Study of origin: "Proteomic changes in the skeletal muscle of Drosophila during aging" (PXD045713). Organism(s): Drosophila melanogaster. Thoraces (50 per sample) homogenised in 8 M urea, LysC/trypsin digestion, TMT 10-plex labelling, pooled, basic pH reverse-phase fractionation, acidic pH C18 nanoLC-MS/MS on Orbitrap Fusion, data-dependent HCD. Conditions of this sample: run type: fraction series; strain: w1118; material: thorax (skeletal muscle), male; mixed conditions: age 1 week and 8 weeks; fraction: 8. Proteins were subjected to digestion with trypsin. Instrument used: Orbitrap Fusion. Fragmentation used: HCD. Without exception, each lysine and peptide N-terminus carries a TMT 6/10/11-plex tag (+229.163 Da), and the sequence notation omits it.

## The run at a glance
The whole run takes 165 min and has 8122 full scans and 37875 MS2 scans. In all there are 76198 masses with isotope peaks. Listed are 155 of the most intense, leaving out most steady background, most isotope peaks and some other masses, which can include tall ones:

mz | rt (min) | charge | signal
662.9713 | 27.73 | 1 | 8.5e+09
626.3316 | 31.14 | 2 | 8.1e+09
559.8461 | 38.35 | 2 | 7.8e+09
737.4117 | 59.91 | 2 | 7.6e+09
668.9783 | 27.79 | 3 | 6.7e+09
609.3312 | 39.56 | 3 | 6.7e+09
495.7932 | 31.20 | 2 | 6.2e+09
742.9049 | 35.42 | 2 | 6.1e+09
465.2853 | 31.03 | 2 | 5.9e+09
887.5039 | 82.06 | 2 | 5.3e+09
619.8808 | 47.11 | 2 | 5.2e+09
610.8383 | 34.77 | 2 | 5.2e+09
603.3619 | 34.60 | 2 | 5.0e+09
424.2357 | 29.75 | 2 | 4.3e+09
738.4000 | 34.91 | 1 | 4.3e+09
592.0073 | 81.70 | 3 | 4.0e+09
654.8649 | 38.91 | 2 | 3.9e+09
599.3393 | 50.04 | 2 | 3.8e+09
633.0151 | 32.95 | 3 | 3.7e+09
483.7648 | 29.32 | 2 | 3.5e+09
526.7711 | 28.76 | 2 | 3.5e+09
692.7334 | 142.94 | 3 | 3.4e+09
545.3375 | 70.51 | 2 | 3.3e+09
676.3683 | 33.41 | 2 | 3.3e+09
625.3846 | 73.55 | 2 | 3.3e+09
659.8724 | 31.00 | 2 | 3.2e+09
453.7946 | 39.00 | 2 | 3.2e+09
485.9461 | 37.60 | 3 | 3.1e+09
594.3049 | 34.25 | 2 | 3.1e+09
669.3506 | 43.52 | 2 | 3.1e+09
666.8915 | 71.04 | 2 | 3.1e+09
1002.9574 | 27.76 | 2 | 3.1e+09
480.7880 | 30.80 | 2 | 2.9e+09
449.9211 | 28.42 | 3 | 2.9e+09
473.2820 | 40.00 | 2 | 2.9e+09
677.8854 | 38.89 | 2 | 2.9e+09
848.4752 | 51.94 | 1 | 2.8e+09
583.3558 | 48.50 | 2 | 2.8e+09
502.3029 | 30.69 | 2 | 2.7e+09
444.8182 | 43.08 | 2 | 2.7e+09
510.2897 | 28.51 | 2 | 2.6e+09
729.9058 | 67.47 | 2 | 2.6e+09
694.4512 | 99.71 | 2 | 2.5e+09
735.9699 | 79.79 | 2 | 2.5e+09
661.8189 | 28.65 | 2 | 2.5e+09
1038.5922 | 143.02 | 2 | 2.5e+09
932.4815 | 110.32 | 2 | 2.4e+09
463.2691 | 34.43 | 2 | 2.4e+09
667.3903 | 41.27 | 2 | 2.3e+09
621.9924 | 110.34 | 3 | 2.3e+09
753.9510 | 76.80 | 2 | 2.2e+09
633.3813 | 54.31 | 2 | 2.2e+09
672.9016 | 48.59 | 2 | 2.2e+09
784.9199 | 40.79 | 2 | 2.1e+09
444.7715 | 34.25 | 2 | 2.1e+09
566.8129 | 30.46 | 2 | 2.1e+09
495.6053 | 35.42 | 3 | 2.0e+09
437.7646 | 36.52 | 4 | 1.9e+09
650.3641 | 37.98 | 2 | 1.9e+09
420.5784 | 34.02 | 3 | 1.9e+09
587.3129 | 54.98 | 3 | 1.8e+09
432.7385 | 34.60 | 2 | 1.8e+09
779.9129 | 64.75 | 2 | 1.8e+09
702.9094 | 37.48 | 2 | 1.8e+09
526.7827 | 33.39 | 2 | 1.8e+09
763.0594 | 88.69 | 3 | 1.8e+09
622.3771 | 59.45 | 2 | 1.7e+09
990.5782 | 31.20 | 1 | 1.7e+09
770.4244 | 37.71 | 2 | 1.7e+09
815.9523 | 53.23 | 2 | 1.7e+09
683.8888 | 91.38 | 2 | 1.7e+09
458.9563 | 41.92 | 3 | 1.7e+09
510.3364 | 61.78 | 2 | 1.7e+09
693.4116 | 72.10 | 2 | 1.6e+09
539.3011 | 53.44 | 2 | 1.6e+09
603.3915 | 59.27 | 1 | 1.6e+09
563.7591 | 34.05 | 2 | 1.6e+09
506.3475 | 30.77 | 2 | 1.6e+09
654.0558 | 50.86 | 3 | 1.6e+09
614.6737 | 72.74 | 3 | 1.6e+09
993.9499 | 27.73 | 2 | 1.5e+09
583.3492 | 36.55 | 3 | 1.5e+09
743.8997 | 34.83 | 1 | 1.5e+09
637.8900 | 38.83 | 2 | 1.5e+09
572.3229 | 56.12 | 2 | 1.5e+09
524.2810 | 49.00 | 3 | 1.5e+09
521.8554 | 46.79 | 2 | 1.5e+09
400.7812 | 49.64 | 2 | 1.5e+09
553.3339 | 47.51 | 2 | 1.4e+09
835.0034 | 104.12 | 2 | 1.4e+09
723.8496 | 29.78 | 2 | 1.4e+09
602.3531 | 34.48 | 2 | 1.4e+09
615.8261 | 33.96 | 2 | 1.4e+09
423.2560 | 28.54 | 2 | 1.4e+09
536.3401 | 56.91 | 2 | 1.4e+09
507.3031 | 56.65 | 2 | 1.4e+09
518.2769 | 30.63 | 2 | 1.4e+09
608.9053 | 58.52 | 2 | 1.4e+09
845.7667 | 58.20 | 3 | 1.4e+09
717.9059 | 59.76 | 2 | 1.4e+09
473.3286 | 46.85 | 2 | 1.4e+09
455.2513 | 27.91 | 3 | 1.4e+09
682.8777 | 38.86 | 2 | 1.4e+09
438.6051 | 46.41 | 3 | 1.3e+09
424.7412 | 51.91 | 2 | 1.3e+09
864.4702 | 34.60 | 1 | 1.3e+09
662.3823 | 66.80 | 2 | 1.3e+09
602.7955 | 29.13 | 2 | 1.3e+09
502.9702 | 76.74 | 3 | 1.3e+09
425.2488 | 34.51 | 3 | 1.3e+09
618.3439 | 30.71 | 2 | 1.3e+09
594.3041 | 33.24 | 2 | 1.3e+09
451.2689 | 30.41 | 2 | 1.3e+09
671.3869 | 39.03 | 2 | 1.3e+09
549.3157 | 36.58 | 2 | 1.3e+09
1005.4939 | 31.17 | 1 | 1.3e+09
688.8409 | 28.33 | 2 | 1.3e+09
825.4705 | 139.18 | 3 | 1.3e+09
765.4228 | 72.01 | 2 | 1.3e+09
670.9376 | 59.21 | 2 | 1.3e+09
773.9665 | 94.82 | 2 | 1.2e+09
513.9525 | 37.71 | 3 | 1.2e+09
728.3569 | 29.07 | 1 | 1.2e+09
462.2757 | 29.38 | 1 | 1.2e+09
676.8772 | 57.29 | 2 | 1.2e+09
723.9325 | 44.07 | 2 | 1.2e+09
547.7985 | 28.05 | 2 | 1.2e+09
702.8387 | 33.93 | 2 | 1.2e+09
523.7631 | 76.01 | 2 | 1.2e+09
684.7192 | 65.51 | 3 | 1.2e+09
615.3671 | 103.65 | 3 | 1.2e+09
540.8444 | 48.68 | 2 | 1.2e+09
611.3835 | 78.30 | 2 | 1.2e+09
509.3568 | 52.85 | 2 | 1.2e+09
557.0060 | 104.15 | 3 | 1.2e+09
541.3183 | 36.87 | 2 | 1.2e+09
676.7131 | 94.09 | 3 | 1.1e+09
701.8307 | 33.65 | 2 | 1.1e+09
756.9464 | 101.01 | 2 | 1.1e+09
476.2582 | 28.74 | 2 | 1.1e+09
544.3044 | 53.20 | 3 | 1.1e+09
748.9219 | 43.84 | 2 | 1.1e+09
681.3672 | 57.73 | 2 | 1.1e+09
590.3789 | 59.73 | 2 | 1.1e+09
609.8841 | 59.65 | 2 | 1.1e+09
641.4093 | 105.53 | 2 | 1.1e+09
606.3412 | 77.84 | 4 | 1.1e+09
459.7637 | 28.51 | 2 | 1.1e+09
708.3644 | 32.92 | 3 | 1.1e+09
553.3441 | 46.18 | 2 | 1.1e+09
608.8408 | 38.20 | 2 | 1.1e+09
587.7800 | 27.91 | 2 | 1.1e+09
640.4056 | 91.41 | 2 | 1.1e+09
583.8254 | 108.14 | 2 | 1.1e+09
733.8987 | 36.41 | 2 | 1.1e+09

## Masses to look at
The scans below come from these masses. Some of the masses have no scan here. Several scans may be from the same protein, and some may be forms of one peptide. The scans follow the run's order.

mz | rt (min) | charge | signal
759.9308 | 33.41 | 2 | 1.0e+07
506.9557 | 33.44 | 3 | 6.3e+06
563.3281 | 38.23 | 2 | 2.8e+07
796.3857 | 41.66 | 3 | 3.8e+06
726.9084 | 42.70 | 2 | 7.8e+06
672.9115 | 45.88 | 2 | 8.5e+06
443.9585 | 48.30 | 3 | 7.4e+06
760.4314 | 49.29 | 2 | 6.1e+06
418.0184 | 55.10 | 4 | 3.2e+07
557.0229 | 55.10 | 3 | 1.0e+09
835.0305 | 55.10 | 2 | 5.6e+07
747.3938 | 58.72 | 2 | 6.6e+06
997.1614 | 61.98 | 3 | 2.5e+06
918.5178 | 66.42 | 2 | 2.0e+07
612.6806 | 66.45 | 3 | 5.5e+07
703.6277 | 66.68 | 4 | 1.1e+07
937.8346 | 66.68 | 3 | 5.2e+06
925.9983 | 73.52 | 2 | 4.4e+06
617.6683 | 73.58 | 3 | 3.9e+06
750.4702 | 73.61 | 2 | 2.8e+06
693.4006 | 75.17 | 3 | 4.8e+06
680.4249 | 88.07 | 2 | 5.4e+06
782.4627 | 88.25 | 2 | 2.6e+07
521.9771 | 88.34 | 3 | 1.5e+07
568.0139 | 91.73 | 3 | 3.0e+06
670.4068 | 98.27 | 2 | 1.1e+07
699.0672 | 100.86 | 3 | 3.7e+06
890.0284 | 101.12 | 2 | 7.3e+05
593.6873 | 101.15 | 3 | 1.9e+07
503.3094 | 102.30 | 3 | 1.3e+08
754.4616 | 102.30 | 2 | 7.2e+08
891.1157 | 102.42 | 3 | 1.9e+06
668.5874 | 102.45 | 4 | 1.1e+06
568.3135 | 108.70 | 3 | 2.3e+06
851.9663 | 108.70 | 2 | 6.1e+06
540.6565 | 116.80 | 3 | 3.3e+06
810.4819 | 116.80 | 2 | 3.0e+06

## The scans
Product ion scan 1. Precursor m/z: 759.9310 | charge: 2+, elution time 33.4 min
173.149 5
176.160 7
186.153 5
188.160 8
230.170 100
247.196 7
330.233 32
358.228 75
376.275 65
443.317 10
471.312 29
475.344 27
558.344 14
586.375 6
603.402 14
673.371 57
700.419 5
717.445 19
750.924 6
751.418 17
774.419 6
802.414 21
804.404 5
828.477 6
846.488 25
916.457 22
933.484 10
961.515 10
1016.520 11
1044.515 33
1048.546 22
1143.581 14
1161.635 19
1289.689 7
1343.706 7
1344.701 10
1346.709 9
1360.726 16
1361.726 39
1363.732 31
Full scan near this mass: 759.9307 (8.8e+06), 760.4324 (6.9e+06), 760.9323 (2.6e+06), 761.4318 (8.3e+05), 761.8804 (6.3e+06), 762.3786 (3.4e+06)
Peptide: QLSDENQVK (99%)
Source protein: GEO07743p1 (Rnf11, Q8SX35)
Fragment annotation: 376.28 = y1 +K; 475.34 = y2 +V; 603.40 = y3 +Q; 717.45 = y4 +N; 846.49 = y5 +E; 961.52 = y6 +D; 1048.55 = y7 +S; 1161.64 = y8 +L; 358.23 = b1 +Q; 471.31 = b2 +L; 558.34 = b3 +S; 673.37 = b4 +D; 802.41 = b5 +E; 916.46 = b6 +N; 1044.52 = b7 +Q; 1143.58 = b8 +V; 586.38 = y3-NH3; 700.42 = y4-NH3; 828.48 = y5-H2O; 330.23 = a1; 443.32 = a2; 774.42 = a5; 1016.52 = a7; 750.92 = parent-H2O(2+); 751.42 = parent-NH3(2+); 230.17 = whole tag

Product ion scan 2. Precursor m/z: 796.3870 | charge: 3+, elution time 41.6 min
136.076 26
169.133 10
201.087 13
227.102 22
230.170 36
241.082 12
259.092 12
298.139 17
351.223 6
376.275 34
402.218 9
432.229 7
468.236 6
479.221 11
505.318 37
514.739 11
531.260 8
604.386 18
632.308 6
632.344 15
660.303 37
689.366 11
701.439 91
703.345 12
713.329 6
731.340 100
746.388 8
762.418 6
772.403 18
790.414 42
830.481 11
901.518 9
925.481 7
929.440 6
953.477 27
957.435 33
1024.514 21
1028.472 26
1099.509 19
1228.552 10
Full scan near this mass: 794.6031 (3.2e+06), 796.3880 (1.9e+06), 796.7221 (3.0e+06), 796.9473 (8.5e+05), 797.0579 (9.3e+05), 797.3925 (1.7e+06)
Peptide: GDEEAPEAAEEEAEPVEK (99%)
Source protein: H/ACA ribonucleoprotein complex subunit 4 (Nop60B, O44081)
Fragment annotation: 376.28 = y1 +K; 505.32 = y2 +E; 604.39 = y3 +V; 701.44 = y4 +P; 351.22 = y4(2+); 830.48 = y5 +E; 901.52 = y6 +A; 402.22 = b2 +GD; 531.26 = b3 +E; 660.30 = b4 +E; 731.34 = b5 +A; 957.44 = b7 +PE; 1028.47 = b8 +A; 1099.51 = b9 +A; 1228.55 = b10 +E; 713.33 = b5-H2O; 632.31 = a4; 703.35 = a5; 929.44 = a7; 201.09 = internal EA; 227.10 = internal PE; 241.08 = internal EE-H2O; 259.09 = internal EE; 298.14 = internal EAP; 230.17 = whole tag

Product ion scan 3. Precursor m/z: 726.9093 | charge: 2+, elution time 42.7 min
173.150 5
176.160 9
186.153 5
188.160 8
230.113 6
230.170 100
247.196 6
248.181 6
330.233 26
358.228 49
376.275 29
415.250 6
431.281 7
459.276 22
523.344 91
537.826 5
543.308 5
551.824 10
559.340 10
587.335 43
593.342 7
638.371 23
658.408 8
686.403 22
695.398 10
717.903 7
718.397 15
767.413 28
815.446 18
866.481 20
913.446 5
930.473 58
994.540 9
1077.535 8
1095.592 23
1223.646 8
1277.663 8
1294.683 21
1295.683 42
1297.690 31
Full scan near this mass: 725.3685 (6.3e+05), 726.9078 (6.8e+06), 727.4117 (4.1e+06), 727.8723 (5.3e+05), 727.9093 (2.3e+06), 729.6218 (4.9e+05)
Peptide: QTQVEDFK (99%)
Source protein: Conserved oligomeric Golgi complex subunit 7 (Cog7, Q9VAD6)
Fragment annotation: 376.28 = y1 +K; 523.34 = y2 +F; 638.37 = y3 +D; 767.41 = y4 +E; 866.48 = y5 +V; 994.54 = y6 +Q; 1095.59 = y7 +T; 358.23 = b1 +Q; 459.28 = b2 +T; 587.34 = b3 +Q; 686.40 = b4 +V; 815.45 = b5 +E; 930.47 = b6 +D; 1077.54 = b7 +F; 913.45 = b6-NH3; 330.23 = a1; 431.28 = a2; 559.34 = a3; 658.41 = a4; 717.90 = parent-H2O(2+); 718.40 = parent-NH3(2+); 230.11 = internal TQ; 230.17 = whole tag

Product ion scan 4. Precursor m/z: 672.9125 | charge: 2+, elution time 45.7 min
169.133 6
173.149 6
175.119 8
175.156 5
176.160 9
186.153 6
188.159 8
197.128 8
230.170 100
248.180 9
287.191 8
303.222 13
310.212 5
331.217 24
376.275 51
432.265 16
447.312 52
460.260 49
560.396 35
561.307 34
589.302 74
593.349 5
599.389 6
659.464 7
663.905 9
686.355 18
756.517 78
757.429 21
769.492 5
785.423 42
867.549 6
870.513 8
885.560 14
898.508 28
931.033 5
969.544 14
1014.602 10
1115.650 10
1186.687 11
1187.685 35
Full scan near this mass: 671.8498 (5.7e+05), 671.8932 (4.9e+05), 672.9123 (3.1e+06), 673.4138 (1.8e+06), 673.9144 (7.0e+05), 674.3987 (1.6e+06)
Peptide: TEEPVIAK (99%)
Source protein: mannose-6-phosphate isomerase (Mpi, Q9VH77)
Fragment annotation: 376.28 = y1 +K; 447.31 = y2 +A; 560.40 = y3 +I; 659.46 = y4 +V; 756.52 = y5 +P; 885.56 = y6 +E; 1014.60 = y7 +E; 331.22 = b1 +T; 460.26 = b2 +E; 589.30 = b3 +E; 686.36 = b4 +P; 785.42 = b5 +V; 898.51 = b6 +I; 969.54 = b7 +A; 867.55 = y6-H2O; 303.22 = a1; 432.27 = a2; 561.31 = a3; 757.43 = a5; 870.51 = a6; 663.91 = parent-H2O(2+); 169.13 = internal PV-CO; 197.13 = internal PV; 310.21 = internal PVI; 230.17 = whole tag

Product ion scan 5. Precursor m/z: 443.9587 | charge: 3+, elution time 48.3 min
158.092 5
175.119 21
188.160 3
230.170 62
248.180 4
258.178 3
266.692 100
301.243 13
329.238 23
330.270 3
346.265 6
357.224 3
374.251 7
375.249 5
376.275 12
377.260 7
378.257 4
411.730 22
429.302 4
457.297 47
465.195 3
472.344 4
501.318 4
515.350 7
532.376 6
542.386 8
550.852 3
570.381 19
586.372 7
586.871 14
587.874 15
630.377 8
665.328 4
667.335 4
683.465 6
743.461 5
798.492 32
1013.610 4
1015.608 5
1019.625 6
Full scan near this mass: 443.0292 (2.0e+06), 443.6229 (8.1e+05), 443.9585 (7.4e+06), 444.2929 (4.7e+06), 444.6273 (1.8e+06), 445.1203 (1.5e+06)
Peptide: LNIIDKR (99%)
Source protein: Stress-activated map kinase-interacting protein 1 (Sin1, Q9V719)
Fragment annotation: 175.12 = y1 +R; 532.38 = y2 +K; 266.69 = y2(2+); 457.30 = b2 +LN; 570.38 = b3 +I; 683.47 = b4 +I; 798.49 = b5 +D; 158.09 = y1-NH3; 515.35 = y2-NH3; 258.18 = y2-NH3(2+); 630.38 = y3-NH3; 743.46 = y4-NH3; 429.30 = a2; 542.39 = a3; 586.37 = internal IDK; 230.17 = whole tag

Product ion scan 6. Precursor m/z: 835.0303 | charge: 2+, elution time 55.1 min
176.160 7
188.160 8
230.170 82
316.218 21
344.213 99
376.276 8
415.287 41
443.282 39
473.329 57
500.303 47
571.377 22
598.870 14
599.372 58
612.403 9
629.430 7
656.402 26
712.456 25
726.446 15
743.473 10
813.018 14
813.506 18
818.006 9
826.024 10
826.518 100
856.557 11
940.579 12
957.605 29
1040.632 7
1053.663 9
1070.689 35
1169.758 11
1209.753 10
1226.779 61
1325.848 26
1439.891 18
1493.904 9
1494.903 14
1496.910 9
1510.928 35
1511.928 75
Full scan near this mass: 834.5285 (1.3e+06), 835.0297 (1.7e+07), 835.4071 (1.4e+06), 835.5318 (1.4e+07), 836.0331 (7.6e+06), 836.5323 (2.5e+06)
Peptide: NVGVITLNRPK (99%)
Source protein: Probable enoyl-CoA hydratase, mitochondrial (Echs1, Q7JR58)
Fragment annotation: 376.28 = y1 +K; 473.33 = y2 +P; 629.43 = y3 +R; 743.47 = y4 +N; 856.56 = y5 +L; 957.61 = y6 +T; 1070.69 = y7 +I; 1169.76 = y8 +V; 1226.78 = y9 +G; 1325.85 = y10 +V; 344.21 = b1 +N; 443.28 = b2 +V; 500.30 = b3 +G; 599.37 = b4 +V; 712.46 = b5 +I; 813.51 = b6 +T; 1040.63 = b8 +LN; 598.87 = b9(2+) +R; 612.40 = y3-NH3; 726.45 = y4-NH3; 940.58 = y6-NH3; 1053.66 = y7-NH3; 1209.75 = y9-NH3; 316.22 = a1; 415.29 = a2; 571.38 = a4; 826.02 = parent-H2O(2+); 826.52 = parent-NH3(2+); 230.17 = whole tag

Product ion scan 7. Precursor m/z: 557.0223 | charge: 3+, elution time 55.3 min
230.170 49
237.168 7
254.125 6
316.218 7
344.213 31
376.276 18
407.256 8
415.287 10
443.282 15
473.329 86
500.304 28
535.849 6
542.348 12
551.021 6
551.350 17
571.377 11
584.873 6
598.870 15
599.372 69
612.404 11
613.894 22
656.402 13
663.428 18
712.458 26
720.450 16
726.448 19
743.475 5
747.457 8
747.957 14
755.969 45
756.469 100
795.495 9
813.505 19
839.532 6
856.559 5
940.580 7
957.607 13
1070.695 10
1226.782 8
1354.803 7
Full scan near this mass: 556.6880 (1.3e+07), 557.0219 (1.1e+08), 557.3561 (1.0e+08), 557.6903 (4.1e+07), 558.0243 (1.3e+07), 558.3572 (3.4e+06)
The same neutral mass as scan 6, at another charge and at about the same time. Recurring here: that scan's b9(2+), y1, y2, y4, y5, y6, y7 and y9.
Peptide: NVGVITLNRPK (99%)
Source protein: Probable enoyl-CoA hydratase, mitochondrial (Echs1, Q7JR58)
Fragment annotation: 376.28 = y1 +K; 473.33 = y2 +P; 237.17 = y2(2+); 743.48 = y4 +NR; 856.56 = y5 +L; 957.61 = y6 +T; 1070.70 = y7 +I; 535.85 = y7(2+); 1226.78 = y9 +GV; 613.89 = y9(2+); 663.43 = y10(2+) +V; 344.21 = b1 +N; 443.28 = b2 +V; 500.30 = b3 +G; 599.37 = b4 +V; 712.46 = b5 +I; 813.51 = b6 +T; 598.87 = b9(2+) +LNR; 612.40 = y3-NH3; 726.45 = y4-NH3; 839.53 = y5-NH3; 940.58 = y6-NH3; 795.50 = b6-H2O; 316.22 = a1; 415.29 = a2; 571.38 = a4; 551.02 = parent-H2O(3+); 551.35 = parent-NH3(3+); 230.17 = whole tag

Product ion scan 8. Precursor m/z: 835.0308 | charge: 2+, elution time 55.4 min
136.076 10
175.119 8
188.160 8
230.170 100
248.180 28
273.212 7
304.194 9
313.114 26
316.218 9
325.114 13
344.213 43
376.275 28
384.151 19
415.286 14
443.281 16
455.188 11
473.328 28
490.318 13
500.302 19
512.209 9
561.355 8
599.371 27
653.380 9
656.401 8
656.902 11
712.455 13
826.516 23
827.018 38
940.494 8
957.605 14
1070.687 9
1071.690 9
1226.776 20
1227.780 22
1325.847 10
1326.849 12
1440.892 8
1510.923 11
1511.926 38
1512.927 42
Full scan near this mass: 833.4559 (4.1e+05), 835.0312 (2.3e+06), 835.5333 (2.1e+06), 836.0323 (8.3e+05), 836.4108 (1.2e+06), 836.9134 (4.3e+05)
Same precursor as scan 6 and at about the same time. The peaks in common include that scan's b4, b5, y1, y2, y6, y7, y9 and y10.
Peptide: NVGVITLNRPK (99%)
Source protein: Probable enoyl-CoA hydratase, mitochondrial (Echs1, Q7JR58)
Fragment annotation: 376.28 = y1 +K; 473.33 = y2 +P; 957.61 = y6; 1070.69 = y7 +I; 1226.78 = y9 +GV; 1325.85 = y10 +V; 344.21 = b1 +N; 443.28 = b2 +V; 500.30 = b3 +G; 599.37 = b4 +V; 712.46 = b5 +I; 316.22 = a1; 415.29 = a2; 826.52 = parent-NH3(2+); 230.17 = whole tag; 827.02 = parent-NH3(2+)+i; 1071.69 = y7+i; 1227.78 = y9+i; 1326.85 = y10+i

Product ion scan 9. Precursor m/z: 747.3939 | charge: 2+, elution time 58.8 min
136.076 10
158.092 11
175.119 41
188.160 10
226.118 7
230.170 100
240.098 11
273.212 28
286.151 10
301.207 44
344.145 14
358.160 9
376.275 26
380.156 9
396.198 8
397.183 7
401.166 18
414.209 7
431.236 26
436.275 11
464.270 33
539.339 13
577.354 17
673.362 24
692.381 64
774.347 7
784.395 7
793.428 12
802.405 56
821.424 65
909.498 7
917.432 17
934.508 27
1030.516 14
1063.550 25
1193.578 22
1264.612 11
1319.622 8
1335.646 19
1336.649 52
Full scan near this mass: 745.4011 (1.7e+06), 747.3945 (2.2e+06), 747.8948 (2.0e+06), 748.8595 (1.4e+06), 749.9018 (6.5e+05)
Peptide: AYLDELEQQR (99%)
Source protein: Beclin-1-like protein (Atg6, Q9VCE1)
Fragment annotation: 175.12 = y1 +R; 431.24 = y3 +QQ; 673.36 = y5 +LE; 802.41 = y6 +E; 917.43 = y7 +D; 1030.52 = y8 +L; 1193.58 = y9 +Y; 301.21 = b1 +A; 464.27 = b2 +Y; 577.35 = b3 +L; 692.38 = b4 +D; 821.42 = b5 +E; 934.51 = b6 +L; 1063.55 = b7 +E; 158.09 = y1-NH3; 286.15 = y2-NH3; 414.21 = y3-NH3; 784.40 = y6-H2O; 273.21 = a1; 436.28 = a2; 793.43 = a5; 358.16 = internal LDE; 136.08 = immonium Y; 230.17 = whole tag

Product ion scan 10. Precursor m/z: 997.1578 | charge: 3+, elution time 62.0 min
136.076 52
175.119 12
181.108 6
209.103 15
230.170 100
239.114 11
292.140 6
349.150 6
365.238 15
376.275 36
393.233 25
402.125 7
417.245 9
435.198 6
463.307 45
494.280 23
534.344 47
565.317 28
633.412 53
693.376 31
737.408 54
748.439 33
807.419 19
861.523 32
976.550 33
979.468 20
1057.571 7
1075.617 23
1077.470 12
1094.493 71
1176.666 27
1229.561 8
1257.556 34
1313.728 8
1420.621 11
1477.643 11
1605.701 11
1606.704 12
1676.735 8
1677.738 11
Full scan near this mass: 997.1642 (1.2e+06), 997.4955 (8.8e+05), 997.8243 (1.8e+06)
Peptide: YTAQNGDDYYGQAHTVDLDVASK (99%)
Source protein: RE06328p (CG6125, Q8IGY4)
Fragment annotation: 376.28 = y1 +K; 463.31 = y2 +S; 534.34 = y3 +A; 633.41 = y4 +V; 748.44 = y5 +D; 861.52 = y6 +L; 976.55 = y7 +D; 1075.62 = y8 +V; 1176.67 = y9 +T; 1313.73 = y10 +H; 393.23 = b1 +Y; 494.28 = b2 +T; 565.32 = b3 +A; 693.38 = b4 +Q; 807.42 = b5 +N; 979.47 = b7 +GD; 1094.49 = b8 +D; 1257.56 = b9 +Y; 1420.62 = b10 +Y; 1477.64 = b11 +G; 1605.70 = b12 +Q; 1676.74 = b13 +A; 1077.47 = b8-NH3; 365.24 = a1; 1229.56 = a9; 181.11 = internal AH-CO; 209.10 = internal AH; 239.11 = internal HT; 349.15 = internal YGQ; 402.13 = internal NGDD; 136.08 = immonium Y; 230.17 = whole tag; 1606.70 = b12+i; 1677.74 = b13+i

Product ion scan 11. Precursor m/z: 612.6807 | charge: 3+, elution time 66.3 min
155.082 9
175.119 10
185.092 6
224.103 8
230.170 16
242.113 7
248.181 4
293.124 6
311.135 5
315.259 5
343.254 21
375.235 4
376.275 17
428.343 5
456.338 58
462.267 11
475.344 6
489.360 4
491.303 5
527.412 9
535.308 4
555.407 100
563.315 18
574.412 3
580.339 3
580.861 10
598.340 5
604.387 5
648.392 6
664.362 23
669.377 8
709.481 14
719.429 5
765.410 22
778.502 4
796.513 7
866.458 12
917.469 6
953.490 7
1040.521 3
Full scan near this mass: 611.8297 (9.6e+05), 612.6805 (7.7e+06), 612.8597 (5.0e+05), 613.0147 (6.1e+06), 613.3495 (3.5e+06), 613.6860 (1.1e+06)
Peptide: LLVPGSSSTTTTSSLR (99%)
Source protein: 205 kDa microtubule-associated protein (Map205, P23226)
Fragment annotation: 175.12 = y1 +R; 375.24 = y3 +SL; 462.27 = y4 +S; 563.32 = y5 +T; 664.36 = y6 +T; 765.41 = y7 +T; 866.46 = y8 +T; 953.49 = y9 +S; 1040.52 = y10 +S; 343.25 = b1 +L; 456.34 = b2 +L; 555.41 = b3 +V; 709.48 = b5 +PG; 796.51 = b6 +S; 778.50 = b6-H2O; 315.26 = a1; 428.34 = a2; 527.41 = a3; 155.08 = internal PG; 224.10 = internal PGS-H2O; 242.11 = internal PGS; 230.17 = whole tag

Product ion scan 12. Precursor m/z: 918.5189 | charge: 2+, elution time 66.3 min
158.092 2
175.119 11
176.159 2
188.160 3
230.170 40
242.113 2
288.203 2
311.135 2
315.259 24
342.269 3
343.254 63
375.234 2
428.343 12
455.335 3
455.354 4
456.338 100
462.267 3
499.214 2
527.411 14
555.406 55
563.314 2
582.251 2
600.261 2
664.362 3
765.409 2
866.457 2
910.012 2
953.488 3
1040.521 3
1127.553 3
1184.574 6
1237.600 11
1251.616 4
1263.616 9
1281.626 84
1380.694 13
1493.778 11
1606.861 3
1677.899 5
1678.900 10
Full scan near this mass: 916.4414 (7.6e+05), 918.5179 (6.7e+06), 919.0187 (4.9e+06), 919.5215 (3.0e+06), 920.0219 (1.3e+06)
The same neutral mass as scan 11, in a different charge state and at about the same time. Shared peaks include that scan's y3, y4, y5, y6, y7, y8, y9 and y10.
Peptide: LLVPGSSSTTTTSSLR (99%)
Source protein: 205 kDa microtubule-associated protein (Map205, P23226)
Fragment annotation: 175.12 = y1 +R; 288.20 = y2 +L; 375.23 = y3 +S; 462.27 = y4 +S; 563.31 = y5 +T; 664.36 = y6 +T; 765.41 = y7 +T; 866.46 = y8 +T; 953.49 = y9 +S; 1040.52 = y10 +S; 1127.55 = y11 +S; 1184.57 = y12 +G; 1281.63 = y13 +P; 1380.69 = y14 +V; 1493.78 = y15 +L; 343.25 = b1 +L; 456.34 = b2 +L; 555.41 = b3 +V; 158.09 = y1-NH3; 1263.62 = y13-H2O; 315.26 = a1; 428.34 = a2; 527.41 = a3; 242.11 = internal PGS; 230.17 = whole tag

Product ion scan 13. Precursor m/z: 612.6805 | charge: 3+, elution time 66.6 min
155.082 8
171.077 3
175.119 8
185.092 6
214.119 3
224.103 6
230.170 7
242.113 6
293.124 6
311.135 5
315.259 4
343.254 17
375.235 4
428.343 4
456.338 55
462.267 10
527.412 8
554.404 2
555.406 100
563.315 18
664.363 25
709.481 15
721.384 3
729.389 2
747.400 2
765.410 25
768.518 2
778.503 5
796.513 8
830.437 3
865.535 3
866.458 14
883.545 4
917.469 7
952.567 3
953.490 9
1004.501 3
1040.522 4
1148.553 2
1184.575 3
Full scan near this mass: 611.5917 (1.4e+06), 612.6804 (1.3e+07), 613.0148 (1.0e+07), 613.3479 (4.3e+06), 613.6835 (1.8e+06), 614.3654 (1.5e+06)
The same precursor as scan 11 and at about the same time. The peaks in common include scan 11's y3, y4, y5, y6, y7, y8, y9 and y10.
Peptide: LLVPGSSSTTTTSSLR (99%)
Source protein: 205 kDa microtubule-associated protein (Map205, P23226)
Fragment annotation: 175.12 = y1 +R; 375.24 = y3 +SL; 462.27 = y4 +S; 563.32 = y5 +T; 664.36 = y6 +T; 765.41 = y7 +T; 866.46 = y8 +T; 953.49 = y9 +S; 1040.52 = y10 +S; 1184.58 = y12 +GS; 747.40 = y15(2+) +LVP; 343.25 = b1 +L; 456.34 = b2 +L; 555.41 = b3 +V; 709.48 = b5 +PG; 796.51 = b6 +S; 883.55 = b7 +S; 778.50 = b6-H2O; 865.54 = b7-H2O; 952.57 = b8-H2O; 315.26 = a1; 428.34 = a2; 527.41 = a3; 768.52 = a6; 155.08 = internal PG; 224.10 = internal PGS-H2O; 242.11 = internal PGS; 230.17 = whole tag

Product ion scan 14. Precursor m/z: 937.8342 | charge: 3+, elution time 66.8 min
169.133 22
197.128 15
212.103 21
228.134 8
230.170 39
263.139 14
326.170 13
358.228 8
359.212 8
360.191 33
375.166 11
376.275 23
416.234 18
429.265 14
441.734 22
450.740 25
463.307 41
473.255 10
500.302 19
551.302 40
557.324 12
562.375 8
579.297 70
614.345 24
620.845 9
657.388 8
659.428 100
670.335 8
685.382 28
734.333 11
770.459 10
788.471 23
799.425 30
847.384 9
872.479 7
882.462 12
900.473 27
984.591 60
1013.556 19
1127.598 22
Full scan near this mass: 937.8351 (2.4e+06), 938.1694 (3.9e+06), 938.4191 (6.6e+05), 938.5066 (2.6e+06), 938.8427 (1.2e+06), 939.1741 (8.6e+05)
Peptide: GAAAGGANTLNLGESDAQPVEPVSK (99%)
Source protein: Isoform 3 of Protein nervous wreck (nwk, X2JAU8-3)
Fragment annotation: 376.28 = y1 +K; 463.31 = y2 +S; 562.38 = y3 +V; 659.43 = y4 +P; 788.47 = y5 +E; 984.59 = y7 +PV; 358.23 = b2 +GA; 429.27 = b3 +A; 500.30 = b4 +A; 557.32 = b5 +G; 614.35 = b6 +G; 685.38 = b7 +A; 799.43 = b8 +N; 900.47 = b9 +T; 1013.56 = b10 +L; 1127.60 = b11 +N; 770.46 = y5-H2O; 882.46 = b9-H2O; 657.39 = a7; 872.48 = a9; 169.13 = internal PV-CO; 197.13 = internal PV; 228.13 = internal LN; 326.17 = internal PVE; 230.17 = whole tag

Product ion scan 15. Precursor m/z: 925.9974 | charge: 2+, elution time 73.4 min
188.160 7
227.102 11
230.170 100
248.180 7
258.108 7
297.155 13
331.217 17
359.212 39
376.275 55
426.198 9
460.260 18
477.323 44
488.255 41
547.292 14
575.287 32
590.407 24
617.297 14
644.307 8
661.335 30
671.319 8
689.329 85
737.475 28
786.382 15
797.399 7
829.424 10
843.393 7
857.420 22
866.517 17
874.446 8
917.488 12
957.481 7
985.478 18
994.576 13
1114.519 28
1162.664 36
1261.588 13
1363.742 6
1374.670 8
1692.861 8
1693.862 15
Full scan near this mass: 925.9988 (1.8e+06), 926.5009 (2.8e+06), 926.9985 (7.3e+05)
Peptide: EESNPAQEFLTK (99%)
Source protein: Neuropeptide-like 2 (Nplp2, Q9VU58)
Fragment annotation: 376.28 = y1 +K; 477.32 = y2 +T; 590.41 = y3 +L; 737.48 = y4 +F; 866.52 = y5 +E; 994.58 = y6 +Q; 1162.66 = y8 +PA; 1363.74 = y10 +SN; 359.21 = b1 +E; 488.26 = b2 +E; 575.29 = b3 +S; 689.33 = b4 +N; 786.38 = b5 +P; 857.42 = b6 +A; 985.48 = b7 +Q; 1114.52 = b8 +E; 1261.59 = b9 +F; 1374.67 = b10 +L; 671.32 = b4-H2O; 331.22 = a1; 460.26 = a2; 547.29 = a3; 661.34 = a4; 829.42 = a6; 957.48 = a7; 917.49 = parent-NH3(2+); 258.11 = internal QE; 297.16 = internal PAQ; 426.20 = internal PAQE; 230.17 = whole tag

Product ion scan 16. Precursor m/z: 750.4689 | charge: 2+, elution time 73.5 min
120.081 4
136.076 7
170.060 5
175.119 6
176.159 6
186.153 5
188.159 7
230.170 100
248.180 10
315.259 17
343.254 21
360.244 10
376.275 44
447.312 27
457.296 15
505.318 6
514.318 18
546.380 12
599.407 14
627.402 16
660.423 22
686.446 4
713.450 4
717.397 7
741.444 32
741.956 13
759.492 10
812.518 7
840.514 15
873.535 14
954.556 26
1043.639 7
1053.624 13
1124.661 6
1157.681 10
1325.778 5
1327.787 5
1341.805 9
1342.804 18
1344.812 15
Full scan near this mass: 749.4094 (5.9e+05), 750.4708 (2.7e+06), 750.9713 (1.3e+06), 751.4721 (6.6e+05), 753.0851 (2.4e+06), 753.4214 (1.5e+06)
Peptide: LNGLNVNVAK (99%)
Source protein: RE18408p (Best2, Q7YU35)
Fragment annotation: 376.28 = y1 +K; 447.31 = y2 +A; 546.38 = y3 +V; 660.42 = y4 +N; 759.49 = y5 +V; 873.54 = y6 +N; 1043.64 = y8 +GL; 1157.68 = y9 +N; 343.25 = b1 +L; 457.30 = b2 +N; 514.32 = b3 +G; 627.40 = b4 +L; 741.44 = b5 +N; 840.51 = b6 +V; 954.56 = b7 +N; 1053.62 = b8 +V; 1124.66 = b9 +A; 315.26 = a1; 599.41 = a4; 713.45 = a5; 812.52 = a6; 741.96 = parent-NH3(2+); 230.17 = whole tag

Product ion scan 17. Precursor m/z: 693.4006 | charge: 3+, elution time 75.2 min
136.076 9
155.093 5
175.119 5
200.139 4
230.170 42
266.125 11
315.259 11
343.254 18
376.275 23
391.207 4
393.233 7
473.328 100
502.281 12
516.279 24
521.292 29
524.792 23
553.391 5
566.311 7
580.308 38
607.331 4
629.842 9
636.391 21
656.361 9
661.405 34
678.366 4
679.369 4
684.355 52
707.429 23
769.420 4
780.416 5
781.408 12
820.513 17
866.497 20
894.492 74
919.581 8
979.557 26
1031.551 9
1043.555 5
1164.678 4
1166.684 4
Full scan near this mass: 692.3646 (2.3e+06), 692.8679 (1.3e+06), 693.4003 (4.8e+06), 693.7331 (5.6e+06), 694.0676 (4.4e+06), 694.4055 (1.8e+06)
Peptide: YQYPLHQVIAYPK (99%)
Source protein: Venom dipeptidyl peptidase 4 (ome, A2RVG6)
Fragment annotation: 376.28 = y1 +K; 473.33 = y2 +P; 636.39 = y3 +Y; 707.43 = y4 +A; 820.51 = y5 +I; 919.58 = y6 +V; 393.23 = b1 +Y; 521.29 = b2 +Q; 684.36 = b3 +Y; 781.41 = b4 +P; 894.49 = b5 +L; 1031.55 = b6 +H; 516.28 = b6(2+); 580.31 = b7(2+) +Q; 629.84 = b8(2+) +V; 656.36 = a3; 866.50 = a5; 266.13 = internal HQ; 136.08 = immonium Y; 230.17 = whole tag

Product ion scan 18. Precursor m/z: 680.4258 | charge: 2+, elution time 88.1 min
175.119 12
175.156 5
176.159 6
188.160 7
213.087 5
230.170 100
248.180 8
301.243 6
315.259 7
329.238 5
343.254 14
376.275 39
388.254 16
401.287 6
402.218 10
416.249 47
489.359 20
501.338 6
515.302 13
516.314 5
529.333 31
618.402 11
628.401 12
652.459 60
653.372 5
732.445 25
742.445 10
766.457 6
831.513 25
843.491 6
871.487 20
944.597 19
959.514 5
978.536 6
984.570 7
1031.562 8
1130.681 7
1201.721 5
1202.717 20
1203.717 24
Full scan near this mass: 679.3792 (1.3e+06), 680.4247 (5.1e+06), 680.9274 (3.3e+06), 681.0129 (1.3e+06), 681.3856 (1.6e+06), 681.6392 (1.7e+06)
Peptide: WIVNEIK (99%)
Source protein: NADH dehydrogenase [ubiquinone] flavoprotein 1, mitochondrial (CG11423-RA, C6SUV8)
Fragment annotation: 376.28 = y1 +K; 489.36 = y2 +I; 618.40 = y3 +E; 732.45 = y4 +N; 831.51 = y5 +V; 944.60 = y6 +I; 416.25 = b1 +W; 529.33 = b2 +I; 628.40 = b3 +V; 742.45 = b4 +N; 871.49 = b5 +E; 984.57 = b6 +I; 388.25 = a1; 501.34 = a2; 843.49 = a5; 230.17 = whole tag

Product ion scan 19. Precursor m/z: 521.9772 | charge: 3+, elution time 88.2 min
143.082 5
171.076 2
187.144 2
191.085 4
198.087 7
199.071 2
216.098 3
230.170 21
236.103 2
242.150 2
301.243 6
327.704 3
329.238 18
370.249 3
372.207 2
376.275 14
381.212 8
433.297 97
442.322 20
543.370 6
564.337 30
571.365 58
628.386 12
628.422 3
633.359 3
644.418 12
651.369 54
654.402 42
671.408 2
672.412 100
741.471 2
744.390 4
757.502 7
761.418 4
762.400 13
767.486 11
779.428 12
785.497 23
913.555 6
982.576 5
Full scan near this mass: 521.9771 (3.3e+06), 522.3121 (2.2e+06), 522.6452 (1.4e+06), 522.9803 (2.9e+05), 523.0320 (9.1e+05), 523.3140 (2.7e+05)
Peptide: VLETIQSMGK (99%)
Source protein: 26S proteasome non-ATPase regulatory subunit 11 (Rpn6, Q7KLV9)
Fragment annotation: 376.28 = y1 +K; 433.30 = y2 +G; 564.34 = y3 +M; 651.37 = y4 +S; 779.43 = y5 +Q; 329.24 = b1 +V; 442.32 = b2 +L; 571.37 = b3 +E; 672.41 = b4 +T; 785.50 = b5 +I; 913.56 = b6 +Q; 633.36 = y4-H2O; 761.42 = y5-H2O; 762.40 = y5-NH3; 381.21 = y5-H2O(2+); 654.40 = b4-H2O; 767.49 = b5-H2O; 982.58 = b7-H2O; 301.24 = a1; 543.37 = a3; 644.42 = a4; 757.50 = a5; 198.09 = internal QS-H2O; 216.10 = internal QS; 242.15 = internal IQ; 230.17 = whole tag

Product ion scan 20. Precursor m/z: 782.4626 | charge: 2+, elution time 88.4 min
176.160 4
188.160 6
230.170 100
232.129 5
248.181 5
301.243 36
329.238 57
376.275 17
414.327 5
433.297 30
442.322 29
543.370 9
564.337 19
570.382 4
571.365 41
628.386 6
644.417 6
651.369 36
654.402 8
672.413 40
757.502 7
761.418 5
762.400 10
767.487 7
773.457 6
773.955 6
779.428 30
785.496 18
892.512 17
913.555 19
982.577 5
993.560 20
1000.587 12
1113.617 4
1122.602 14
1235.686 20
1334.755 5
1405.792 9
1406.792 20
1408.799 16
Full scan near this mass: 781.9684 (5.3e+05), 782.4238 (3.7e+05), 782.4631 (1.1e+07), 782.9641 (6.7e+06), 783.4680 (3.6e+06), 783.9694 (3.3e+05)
Same neutral mass as scan 19, at another charge and at about the same time. The peaks in common include that scan's b4, b5, b6, y1, y2, y3, y4 and y5.
Peptide: VLETIQSMGK (99%)
Source protein: 26S proteasome non-ATPase regulatory subunit 11 (Rpn6, Q7KLV9)
Fragment annotation: 376.28 = y1 +K; 433.30 = y2 +G; 564.34 = y3 +M; 651.37 = y4 +S; 779.43 = y5 +Q; 892.51 = y6 +I; 993.56 = y7 +T; 1122.60 = y8 +E; 1235.69 = y9 +L; 329.24 = b1 +V; 442.32 = b2 +L; 571.37 = b3 +E; 672.41 = b4 +T; 785.50 = b5 +I; 913.56 = b6 +Q; 1000.59 = b7 +S; 761.42 = y5-H2O; 762.40 = y5-NH3; 654.40 = b4-H2O; 767.49 = b5-H2O; 982.58 = b7-H2O; 1113.62 = b8-H2O; 301.24 = a1; 414.33 = a2; 543.37 = a3; 644.42 = a4; 757.50 = a5; 773.46 = parent-H2O(2+); 773.96 = parent-NH3(2+); 230.17 = whole tag

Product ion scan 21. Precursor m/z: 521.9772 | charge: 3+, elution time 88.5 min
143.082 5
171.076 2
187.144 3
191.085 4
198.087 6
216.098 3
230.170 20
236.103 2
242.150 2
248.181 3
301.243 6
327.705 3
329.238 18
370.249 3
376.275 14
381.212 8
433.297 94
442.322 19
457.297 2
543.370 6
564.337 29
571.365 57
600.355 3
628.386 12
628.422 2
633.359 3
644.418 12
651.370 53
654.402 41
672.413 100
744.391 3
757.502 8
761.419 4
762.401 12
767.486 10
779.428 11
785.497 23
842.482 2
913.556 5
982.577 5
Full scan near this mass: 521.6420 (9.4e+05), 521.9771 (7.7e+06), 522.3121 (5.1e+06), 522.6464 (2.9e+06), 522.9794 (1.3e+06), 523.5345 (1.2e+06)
Same precursor as scan 19 and at about the same time. Recurring here: scan 19's b4, b5, b6, y1, y2, y3, y4 and y5.
Peptide: VLETIQSMGK (99%)
Source protein: 26S proteasome non-ATPase regulatory subunit 11 (Rpn6, Q7KLV9)
Fragment annotation: 376.28 = y1 +K; 433.30 = y2 +G; 564.34 = y3 +M; 651.37 = y4 +S; 779.43 = y5 +Q; 329.24 = b1 +V; 442.32 = b2 +L; 571.37 = b3 +E; 672.41 = b4 +T; 785.50 = b5 +I; 913.56 = b6 +Q; 633.36 = y4-H2O; 761.42 = y5-H2O; 762.40 = y5-NH3; 381.21 = y5-H2O(2+); 654.40 = b4-H2O; 767.49 = b5-H2O; 982.58 = b7-H2O; 301.24 = a1; 543.37 = a3; 644.42 = a4; 757.50 = a5; 198.09 = internal QS-H2O; 216.10 = internal QS; 242.15 = internal IQ; 230.17 = whole tag

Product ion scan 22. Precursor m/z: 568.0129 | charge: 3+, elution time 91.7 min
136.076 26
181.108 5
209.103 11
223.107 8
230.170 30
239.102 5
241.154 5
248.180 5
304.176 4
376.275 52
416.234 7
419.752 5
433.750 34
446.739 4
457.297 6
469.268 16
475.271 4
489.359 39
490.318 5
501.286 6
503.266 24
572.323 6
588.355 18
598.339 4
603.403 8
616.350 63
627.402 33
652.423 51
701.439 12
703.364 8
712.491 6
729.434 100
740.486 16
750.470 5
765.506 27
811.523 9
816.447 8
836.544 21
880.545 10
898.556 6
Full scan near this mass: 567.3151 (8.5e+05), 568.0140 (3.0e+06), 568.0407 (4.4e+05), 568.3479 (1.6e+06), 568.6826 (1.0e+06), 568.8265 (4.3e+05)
Peptide: GESLLHAIYLK (99%)
Source protein: Venom dipeptidyl peptidase 4 (ome, A2RVG6)
Fragment annotation: 376.28 = y1 +K; 489.36 = y2 +L; 652.42 = y3 +Y; 765.51 = y4 +I; 836.54 = y5 +A; 416.23 = b2 +GE; 503.27 = b3 +S; 616.35 = b4 +L; 729.43 = b5 +L; 433.75 = b6(2+) +H; 469.27 = b7(2+) +A; 598.34 = b4-H2O; 475.27 = a3; 588.36 = a4; 701.44 = a5; 181.11 = internal HA-CO; 209.10 = internal HA; 136.08 = immonium Y; 230.17 = whole tag

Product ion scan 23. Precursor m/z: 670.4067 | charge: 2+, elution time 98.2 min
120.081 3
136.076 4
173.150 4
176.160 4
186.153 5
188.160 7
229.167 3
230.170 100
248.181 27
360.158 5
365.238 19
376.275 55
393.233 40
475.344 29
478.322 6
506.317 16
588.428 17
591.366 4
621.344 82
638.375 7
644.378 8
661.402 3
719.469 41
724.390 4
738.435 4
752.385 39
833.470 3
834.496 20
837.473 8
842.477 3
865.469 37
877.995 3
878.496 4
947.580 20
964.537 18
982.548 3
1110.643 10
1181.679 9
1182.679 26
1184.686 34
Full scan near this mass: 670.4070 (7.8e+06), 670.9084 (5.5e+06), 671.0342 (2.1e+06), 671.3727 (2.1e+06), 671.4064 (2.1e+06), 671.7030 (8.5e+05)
Peptide: YLDMLVK (99%)
Source protein: Oskyddad, isoform A (osy, Q86P18)
Fragment annotation: 376.28 = y1 +K; 475.34 = y2 +V; 588.43 = y3 +L; 719.47 = y4 +M; 834.50 = y5 +D; 947.58 = y6 +L; 393.23 = b1 +Y; 506.32 = b2 +L; 621.34 = b3 +D; 752.39 = b4 +M; 865.47 = b5 +L; 964.54 = b6 +V; 365.24 = a1; 478.32 = a2; 724.39 = a4; 837.47 = a5; 661.40 = parent-H2O(2+); 360.16 = internal LDM; 136.08 = immonium Y; 230.17 = whole tag

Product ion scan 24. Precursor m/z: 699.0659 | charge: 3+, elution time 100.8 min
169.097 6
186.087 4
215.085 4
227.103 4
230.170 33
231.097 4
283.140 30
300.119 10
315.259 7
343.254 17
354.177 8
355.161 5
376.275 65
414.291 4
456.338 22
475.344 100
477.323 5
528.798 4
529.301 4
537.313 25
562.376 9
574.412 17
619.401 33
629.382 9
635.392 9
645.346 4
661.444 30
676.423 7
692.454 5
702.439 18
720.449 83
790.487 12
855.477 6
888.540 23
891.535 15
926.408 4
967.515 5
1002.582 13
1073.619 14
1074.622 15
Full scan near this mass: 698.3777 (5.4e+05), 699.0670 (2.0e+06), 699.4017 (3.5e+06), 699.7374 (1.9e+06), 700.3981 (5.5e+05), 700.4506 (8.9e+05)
Peptide: ILYTPANAMTESVVK (99%)
Source protein: Lipid droplet defective, isoform E (ldd, X2JG15)
Fragment annotation: 376.28 = y1 +K; 475.34 = y2 +V; 574.41 = y3 +V; 661.44 = y4 +S; 790.49 = y5 +E; 891.54 = y6 +T; 343.25 = b1 +I; 456.34 = b2 +L; 619.40 = b3 +Y; 720.45 = b4 +T; 888.54 = b6 +PA; 1002.58 = b7 +N; 1073.62 = b8 +A; 702.44 = b4-H2O; 315.26 = a1; 692.45 = a4; 169.10 = internal PA; 186.09 = internal AN; 231.10 = internal TE; 283.14 = internal PAN; 354.18 = internal PANA; 230.17 = whole tag; 1074.62 = b8+i

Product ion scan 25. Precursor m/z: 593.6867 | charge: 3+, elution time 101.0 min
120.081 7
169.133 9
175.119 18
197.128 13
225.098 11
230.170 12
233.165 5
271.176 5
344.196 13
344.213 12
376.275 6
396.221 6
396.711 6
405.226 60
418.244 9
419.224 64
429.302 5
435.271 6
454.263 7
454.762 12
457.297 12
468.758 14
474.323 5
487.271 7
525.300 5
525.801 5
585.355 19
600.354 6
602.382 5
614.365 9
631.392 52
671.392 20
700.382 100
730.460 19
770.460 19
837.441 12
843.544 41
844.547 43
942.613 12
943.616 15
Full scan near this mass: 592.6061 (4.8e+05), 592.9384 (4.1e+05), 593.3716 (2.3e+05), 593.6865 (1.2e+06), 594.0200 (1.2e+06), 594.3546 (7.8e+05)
Peptide: NLQDHVLVPVFLR (99%)
Source protein: FI24119p1 (CG9509-RA, T1W1X8)
Fragment annotation: 175.12 = y1 +R; 435.27 = y3 +FL; 631.39 = y5 +PV; 730.46 = y6 +V; 843.54 = y7 +L; 942.61 = y8 +V; 344.21 = b1 +N; 457.30 = b2 +L; 585.36 = b3 +Q; 700.38 = b4 +D; 837.44 = b5 +H; 419.22 = b5(2+); 468.76 = b6(2+) +V; 525.30 = b7(2+) +L; 271.18 = y2-NH3; 418.24 = y3-NH3; 614.37 = y5-NH3; 429.30 = a2; 169.13 = internal VP-CO; 197.13 = internal VP; 344.20 = internal PVF; 120.08 = immonium F; 230.17 = whole tag; 525.80 = b7(2+)+i; 844.55 = y7+i; 943.62 = y8+i

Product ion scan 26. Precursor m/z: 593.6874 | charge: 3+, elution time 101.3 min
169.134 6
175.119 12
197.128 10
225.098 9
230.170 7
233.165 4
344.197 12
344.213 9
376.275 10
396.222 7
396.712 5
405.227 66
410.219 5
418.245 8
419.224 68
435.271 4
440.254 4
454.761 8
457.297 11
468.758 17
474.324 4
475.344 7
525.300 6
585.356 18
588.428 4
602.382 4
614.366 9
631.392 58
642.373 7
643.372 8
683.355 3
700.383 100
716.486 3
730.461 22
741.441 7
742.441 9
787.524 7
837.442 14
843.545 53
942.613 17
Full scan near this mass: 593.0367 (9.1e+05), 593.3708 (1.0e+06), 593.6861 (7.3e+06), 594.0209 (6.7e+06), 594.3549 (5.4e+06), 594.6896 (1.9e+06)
The same precursor as scan 25 and at about the same time. The peaks in common include scan 25's b6(2+), b7(2+), y1, y3, y5, y6, y7 and y8.
Peptide: NLQDHVLVPVFLR (99%)
Source protein: FI24119p1 (CG9509-RA, T1W1X8)
Fragment annotation: 175.12 = y1 +R; 435.27 = y3 +FL; 631.39 = y5 +PV; 730.46 = y6 +V; 843.55 = y7 +L; 942.61 = y8 +V; 344.21 = b1 +N; 457.30 = b2 +L; 585.36 = b3 +Q; 700.38 = b4 +D; 837.44 = b5 +H; 419.22 = b5(2+); 468.76 = b6(2+) +V; 525.30 = b7(2+) +L; 418.25 = y3-NH3; 614.37 = y5-NH3; 683.36 = b4-NH3; 410.22 = b5-H2O(2+); 169.13 = internal VP-CO; 197.13 = internal VP; 344.20 = internal PVF; 230.17 = whole tag

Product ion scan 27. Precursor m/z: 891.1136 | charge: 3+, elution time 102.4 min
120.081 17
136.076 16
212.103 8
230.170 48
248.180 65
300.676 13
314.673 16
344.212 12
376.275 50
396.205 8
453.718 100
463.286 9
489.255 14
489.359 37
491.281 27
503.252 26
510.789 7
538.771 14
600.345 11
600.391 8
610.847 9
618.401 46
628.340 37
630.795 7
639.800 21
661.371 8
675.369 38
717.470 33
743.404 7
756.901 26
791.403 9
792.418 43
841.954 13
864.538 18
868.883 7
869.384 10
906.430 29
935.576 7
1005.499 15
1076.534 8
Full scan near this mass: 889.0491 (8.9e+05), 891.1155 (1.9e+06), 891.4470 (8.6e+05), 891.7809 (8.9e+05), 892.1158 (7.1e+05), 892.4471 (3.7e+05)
Peptide: NFHYDVASDLDDDAFVELK (99%)
Source protein: Serine/threonine-protein kinase STK11 (Lkb1, Q8T9L5)
Fragment annotation: 376.28 = y1 +K; 489.36 = y2 +L; 618.40 = y3 +E; 717.47 = y4 +V; 864.54 = y5 +F; 935.58 = y6 +A; 344.21 = b1 +N; 491.28 = b2 +F; 628.34 = b3 +H; 314.67 = b3(2+); 791.40 = b4 +Y; 396.21 = b4(2+); 906.43 = b5 +D; 453.72 = b5(2+); 1005.50 = b6 +V; 503.25 = b6(2+); 1076.53 = b7 +A; 538.77 = b7(2+); 639.80 = b9(2+) +SD; 868.88 = b13(2+); 600.39 = y3-H2O; 630.80 = b9-H2O(2+); 463.29 = a2; 600.35 = a3; 120.08 = immonium F; 136.08 = immonium Y; 230.17 = whole tag; 869.38 = b13(2+)+i

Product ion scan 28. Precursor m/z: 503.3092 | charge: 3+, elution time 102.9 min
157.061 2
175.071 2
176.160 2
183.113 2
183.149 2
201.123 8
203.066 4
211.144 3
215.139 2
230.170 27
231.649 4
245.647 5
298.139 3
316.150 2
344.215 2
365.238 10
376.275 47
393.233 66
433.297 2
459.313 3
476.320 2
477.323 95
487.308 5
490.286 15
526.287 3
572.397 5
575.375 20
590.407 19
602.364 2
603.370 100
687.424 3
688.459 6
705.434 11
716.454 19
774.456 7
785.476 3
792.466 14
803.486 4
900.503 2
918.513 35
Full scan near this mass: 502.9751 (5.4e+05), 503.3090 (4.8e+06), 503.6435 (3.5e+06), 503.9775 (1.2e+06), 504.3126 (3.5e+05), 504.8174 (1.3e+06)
Peptide: YPLLSDLTK (99%)
Source protein: Thioredoxin-dependent peroxide reductase, mitochondrial (Prx3, Q9VEJ0)
Fragment annotation: 376.28 = y1 +K; 477.32 = y2 +T; 590.41 = y3 +L; 705.43 = y4 +D; 792.47 = y5 +S; 393.23 = b1 +Y; 490.29 = b2 +P; 603.37 = b3 +L; 716.45 = b4 +L; 803.49 = b5 +S; 918.51 = b6 +D; 459.31 = y2-H2O; 572.40 = y3-H2O; 687.42 = y4-H2O; 344.22 = y4-H2O(2+); 774.46 = y5-H2O; 785.48 = b5-H2O; 900.50 = b6-H2O; 365.24 = a1; 575.38 = a3; 688.46 = a4; 175.07 = internal SD-CO; 183.11 = internal LS-H2O; 183.15 = internal PL-CO; 201.12 = internal LS; 203.07 = internal SD; 211.14 = internal PL; 215.14 = internal LT; 298.14 = internal LSD-H2O; 316.15 = internal LSD; 526.29 = internal PLLSD; 230.17 = whole tag

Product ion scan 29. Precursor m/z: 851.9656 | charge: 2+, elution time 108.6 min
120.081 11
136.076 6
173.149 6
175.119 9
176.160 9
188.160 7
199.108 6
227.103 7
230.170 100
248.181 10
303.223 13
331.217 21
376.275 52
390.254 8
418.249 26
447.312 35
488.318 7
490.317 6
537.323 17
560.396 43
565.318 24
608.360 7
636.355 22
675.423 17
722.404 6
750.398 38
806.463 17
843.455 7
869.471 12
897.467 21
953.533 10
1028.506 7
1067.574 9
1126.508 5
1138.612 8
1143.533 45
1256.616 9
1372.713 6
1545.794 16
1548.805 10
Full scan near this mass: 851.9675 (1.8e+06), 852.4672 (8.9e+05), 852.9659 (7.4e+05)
Peptide: TSFANFMDIAK (99%)
Source protein: Eukaryotic translation initiation factor 2 subunit 2 (eIF2beta, P41375)
Fragment annotation: 376.28 = y1 +K; 447.31 = y2 +A; 560.40 = y3 +I; 675.42 = y4 +D; 806.46 = y5 +M; 953.53 = y6 +F; 1067.57 = y7 +N; 1138.61 = y8 +A; 1372.71 = y10 +SF; 331.22 = b1 +T; 418.25 = b2 +S; 565.32 = b3 +F; 636.36 = b4 +A; 750.40 = b5 +N; 897.47 = b6 +F; 1028.51 = b7 +M; 1143.53 = b8 +D; 1256.62 = b9 +I; 1126.51 = b8-NH3; 303.22 = a1; 390.25 = a2; 537.32 = a3; 608.36 = a4; 722.40 = a5; 869.47 = a6; 843.46 = parent-NH3(2+); 120.08 = immonium F; 230.17 = whole tag

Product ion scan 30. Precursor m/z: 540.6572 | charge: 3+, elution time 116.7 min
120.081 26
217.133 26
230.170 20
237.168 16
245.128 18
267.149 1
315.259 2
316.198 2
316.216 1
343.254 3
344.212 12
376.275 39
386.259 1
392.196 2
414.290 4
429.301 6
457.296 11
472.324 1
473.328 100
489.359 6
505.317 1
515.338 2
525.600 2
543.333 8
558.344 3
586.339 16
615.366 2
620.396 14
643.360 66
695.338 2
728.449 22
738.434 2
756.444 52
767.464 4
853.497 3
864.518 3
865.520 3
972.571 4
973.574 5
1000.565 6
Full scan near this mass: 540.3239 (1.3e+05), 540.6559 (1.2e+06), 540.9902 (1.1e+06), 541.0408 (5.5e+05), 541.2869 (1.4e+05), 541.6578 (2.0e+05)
Peptide: NIEGLPFFPK (99%)
Source protein: arginine kinase (Argk3, Q9VF23)
Fragment annotation: 376.28 = y1 +K; 473.33 = y2 +P; 237.17 = y2(2+); 620.40 = y3 +F; 767.46 = y4 +F; 864.52 = y5 +P; 344.21 = b1 +N; 457.30 = b2 +I; 586.34 = b3 +E; 643.36 = b4 +G; 756.44 = b5 +L; 853.50 = b6 +P; 1000.57 = b7 +F; 738.43 = b5-H2O; 316.22 = a1; 429.30 = a2; 558.34 = a3; 615.37 = a4; 728.45 = a5; 972.57 = a7; 217.13 = internal PF-CO; 245.13 = internal PF; 392.20 = internal PFF; 120.08 = immonium F; 230.17 = whole tag; 865.52 = y5+i; 973.57 = a7+i

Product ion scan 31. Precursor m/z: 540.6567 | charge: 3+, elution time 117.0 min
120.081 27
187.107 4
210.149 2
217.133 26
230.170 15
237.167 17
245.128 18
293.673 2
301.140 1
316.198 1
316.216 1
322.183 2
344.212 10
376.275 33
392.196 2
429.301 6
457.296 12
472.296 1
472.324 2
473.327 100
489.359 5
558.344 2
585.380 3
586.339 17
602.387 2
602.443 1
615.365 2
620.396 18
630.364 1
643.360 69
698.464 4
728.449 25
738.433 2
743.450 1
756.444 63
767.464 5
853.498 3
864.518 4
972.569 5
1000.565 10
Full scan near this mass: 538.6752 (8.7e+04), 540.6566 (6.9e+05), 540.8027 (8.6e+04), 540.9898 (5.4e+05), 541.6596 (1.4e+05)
Same precursor as scan 30 and at about the same time. The peaks in common include scan 30's b6, b7, y1, y2, y2(2+), y3, y4 and y5.
Peptide: NIEGLPFFPK (99%)
Source protein: arginine kinase (Argk3, Q9VF23)
Fragment annotation: 376.28 = y1 +K; 473.33 = y2 +P; 237.17 = y2(2+); 620.40 = y3 +F; 767.46 = y4 +F; 864.52 = y5 +P; 344.21 = b1 +N; 457.30 = b2 +I; 586.34 = b3 +E; 643.36 = b4 +G; 756.44 = b5 +L; 853.50 = b6 +P; 1000.57 = b7 +F; 602.39 = y3-H2O; 630.36 = y9-NH3(2+); 738.43 = b5-H2O; 316.22 = a1; 429.30 = a2; 558.34 = a3; 615.37 = a4; 728.45 = a5; 972.57 = a7; 217.13 = internal PF-CO; 245.13 = internal PF; 392.20 = internal PFF; 120.08 = immonium F; 230.17 = whole tag

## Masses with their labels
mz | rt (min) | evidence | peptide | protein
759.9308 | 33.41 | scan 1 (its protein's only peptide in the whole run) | QLSDENQVK | Rnf11 (rests on one peptide)
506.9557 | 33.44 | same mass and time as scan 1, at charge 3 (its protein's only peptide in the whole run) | QLSDENQVK | Rnf11 (rests on one peptide)
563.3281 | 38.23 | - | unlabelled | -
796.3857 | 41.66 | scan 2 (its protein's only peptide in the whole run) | GDEEAPEAAEEEAEPVEK | Nop60B (rests on one peptide)
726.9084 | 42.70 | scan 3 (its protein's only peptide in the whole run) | QTQVEDFK | Cog7 (rests on one peptide)
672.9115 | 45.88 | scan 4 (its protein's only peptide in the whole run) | TEEPVIAK | Mpi (rests on one peptide)
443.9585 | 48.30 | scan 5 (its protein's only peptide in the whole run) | LNIIDKR | Sin1 (rests on one peptide)
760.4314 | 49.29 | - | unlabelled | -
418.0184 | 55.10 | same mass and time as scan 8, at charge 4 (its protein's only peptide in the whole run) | NVGVITLNRPK | Echs1 (rests on one peptide)
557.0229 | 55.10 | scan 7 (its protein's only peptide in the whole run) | NVGVITLNRPK | Echs1 (rests on one peptide)
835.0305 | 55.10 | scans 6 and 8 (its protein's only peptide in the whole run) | NVGVITLNRPK | Echs1 (rests on one peptide)
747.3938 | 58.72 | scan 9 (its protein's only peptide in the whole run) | AYLDELEQQR | Atg6 (rests on one peptide)
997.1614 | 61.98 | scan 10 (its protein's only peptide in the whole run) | YTAQNGDDYYGQAHTVDLDVASK | RE06328p (Q8IGY4) (rests on one peptide)
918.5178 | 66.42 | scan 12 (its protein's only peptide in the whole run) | LLVPGSSSTTTTSSLR | Map205 (rests on one peptide)
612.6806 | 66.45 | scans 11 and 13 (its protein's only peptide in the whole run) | LLVPGSSSTTTTSSLR | Map205 (rests on one peptide)
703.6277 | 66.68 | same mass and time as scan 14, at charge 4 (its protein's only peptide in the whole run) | GAAAGGANTLNLGESDAQPVEPVSK | nwk (rests on one peptide)
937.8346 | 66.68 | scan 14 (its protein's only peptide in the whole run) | GAAAGGANTLNLGESDAQPVEPVSK | nwk (rests on one peptide)
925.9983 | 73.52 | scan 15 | EESNPAQEFLTK | Nplp2
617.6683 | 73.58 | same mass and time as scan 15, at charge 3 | EESNPAQEFLTK | Nplp2
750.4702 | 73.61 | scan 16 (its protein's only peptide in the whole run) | LNGLNVNVAK | Best2 (rests on one peptide)
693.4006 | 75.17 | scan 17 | YQYPLHQVIAYPK | ome
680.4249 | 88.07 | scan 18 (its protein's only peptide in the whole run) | WIVNEIK | NADH dehydrogenase [ubiquinone] flavoprotein 1, mitochondrial (C6SUV8) (rests on one peptide)
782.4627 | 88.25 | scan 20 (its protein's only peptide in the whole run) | VLETIQSMGK | Rpn6 (rests on one peptide)
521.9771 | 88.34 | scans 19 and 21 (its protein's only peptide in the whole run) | VLETIQSMGK | Rpn6 (rests on one peptide)
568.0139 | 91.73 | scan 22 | GESLLHAIYLK | ome
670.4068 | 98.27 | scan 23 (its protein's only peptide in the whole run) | YLDMLVK | osy (rests on one peptide)
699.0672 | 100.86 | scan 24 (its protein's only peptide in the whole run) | ILYTPANAMTESVVK | ldd (rests on one peptide)
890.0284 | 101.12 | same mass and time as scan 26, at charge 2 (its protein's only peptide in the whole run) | NLQDHVLVPVFLR | FI24119p1 (T1W1X8) (rests on one peptide)
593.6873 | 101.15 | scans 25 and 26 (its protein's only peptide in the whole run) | NLQDHVLVPVFLR | FI24119p1 (T1W1X8) (rests on one peptide)
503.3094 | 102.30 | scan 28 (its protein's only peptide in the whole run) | YPLLSDLTK | Prx3 (rests on one peptide)
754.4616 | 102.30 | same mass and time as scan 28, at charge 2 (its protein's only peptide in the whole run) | YPLLSDLTK | Prx3 (rests on one peptide)
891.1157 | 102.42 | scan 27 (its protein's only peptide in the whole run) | NFHYDVASDLDDDAFVELK | Lkb1 (rests on one peptide)
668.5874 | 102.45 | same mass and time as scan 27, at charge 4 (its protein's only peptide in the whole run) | NFHYDVASDLDDDAFVELK | Lkb1 (rests on one peptide)
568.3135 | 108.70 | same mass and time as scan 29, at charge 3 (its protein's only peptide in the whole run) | TSFANFMDIAK | eIF2beta (rests on one peptide)
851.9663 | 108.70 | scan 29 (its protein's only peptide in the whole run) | TSFANFMDIAK | eIF2beta (rests on one peptide)
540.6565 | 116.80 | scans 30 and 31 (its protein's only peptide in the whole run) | NIEGLPFFPK | Argk3 (rests on one peptide)
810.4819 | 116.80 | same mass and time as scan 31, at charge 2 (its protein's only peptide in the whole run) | NIEGLPFFPK | Argk3 (rests on one peptide)

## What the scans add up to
- Scans 17 and 22: 2 peptides of Venom dipeptidyl peptidase 4 (ome, A2RVG6). These scans cover residues 509-521 and 856-866 of its 1040 residues.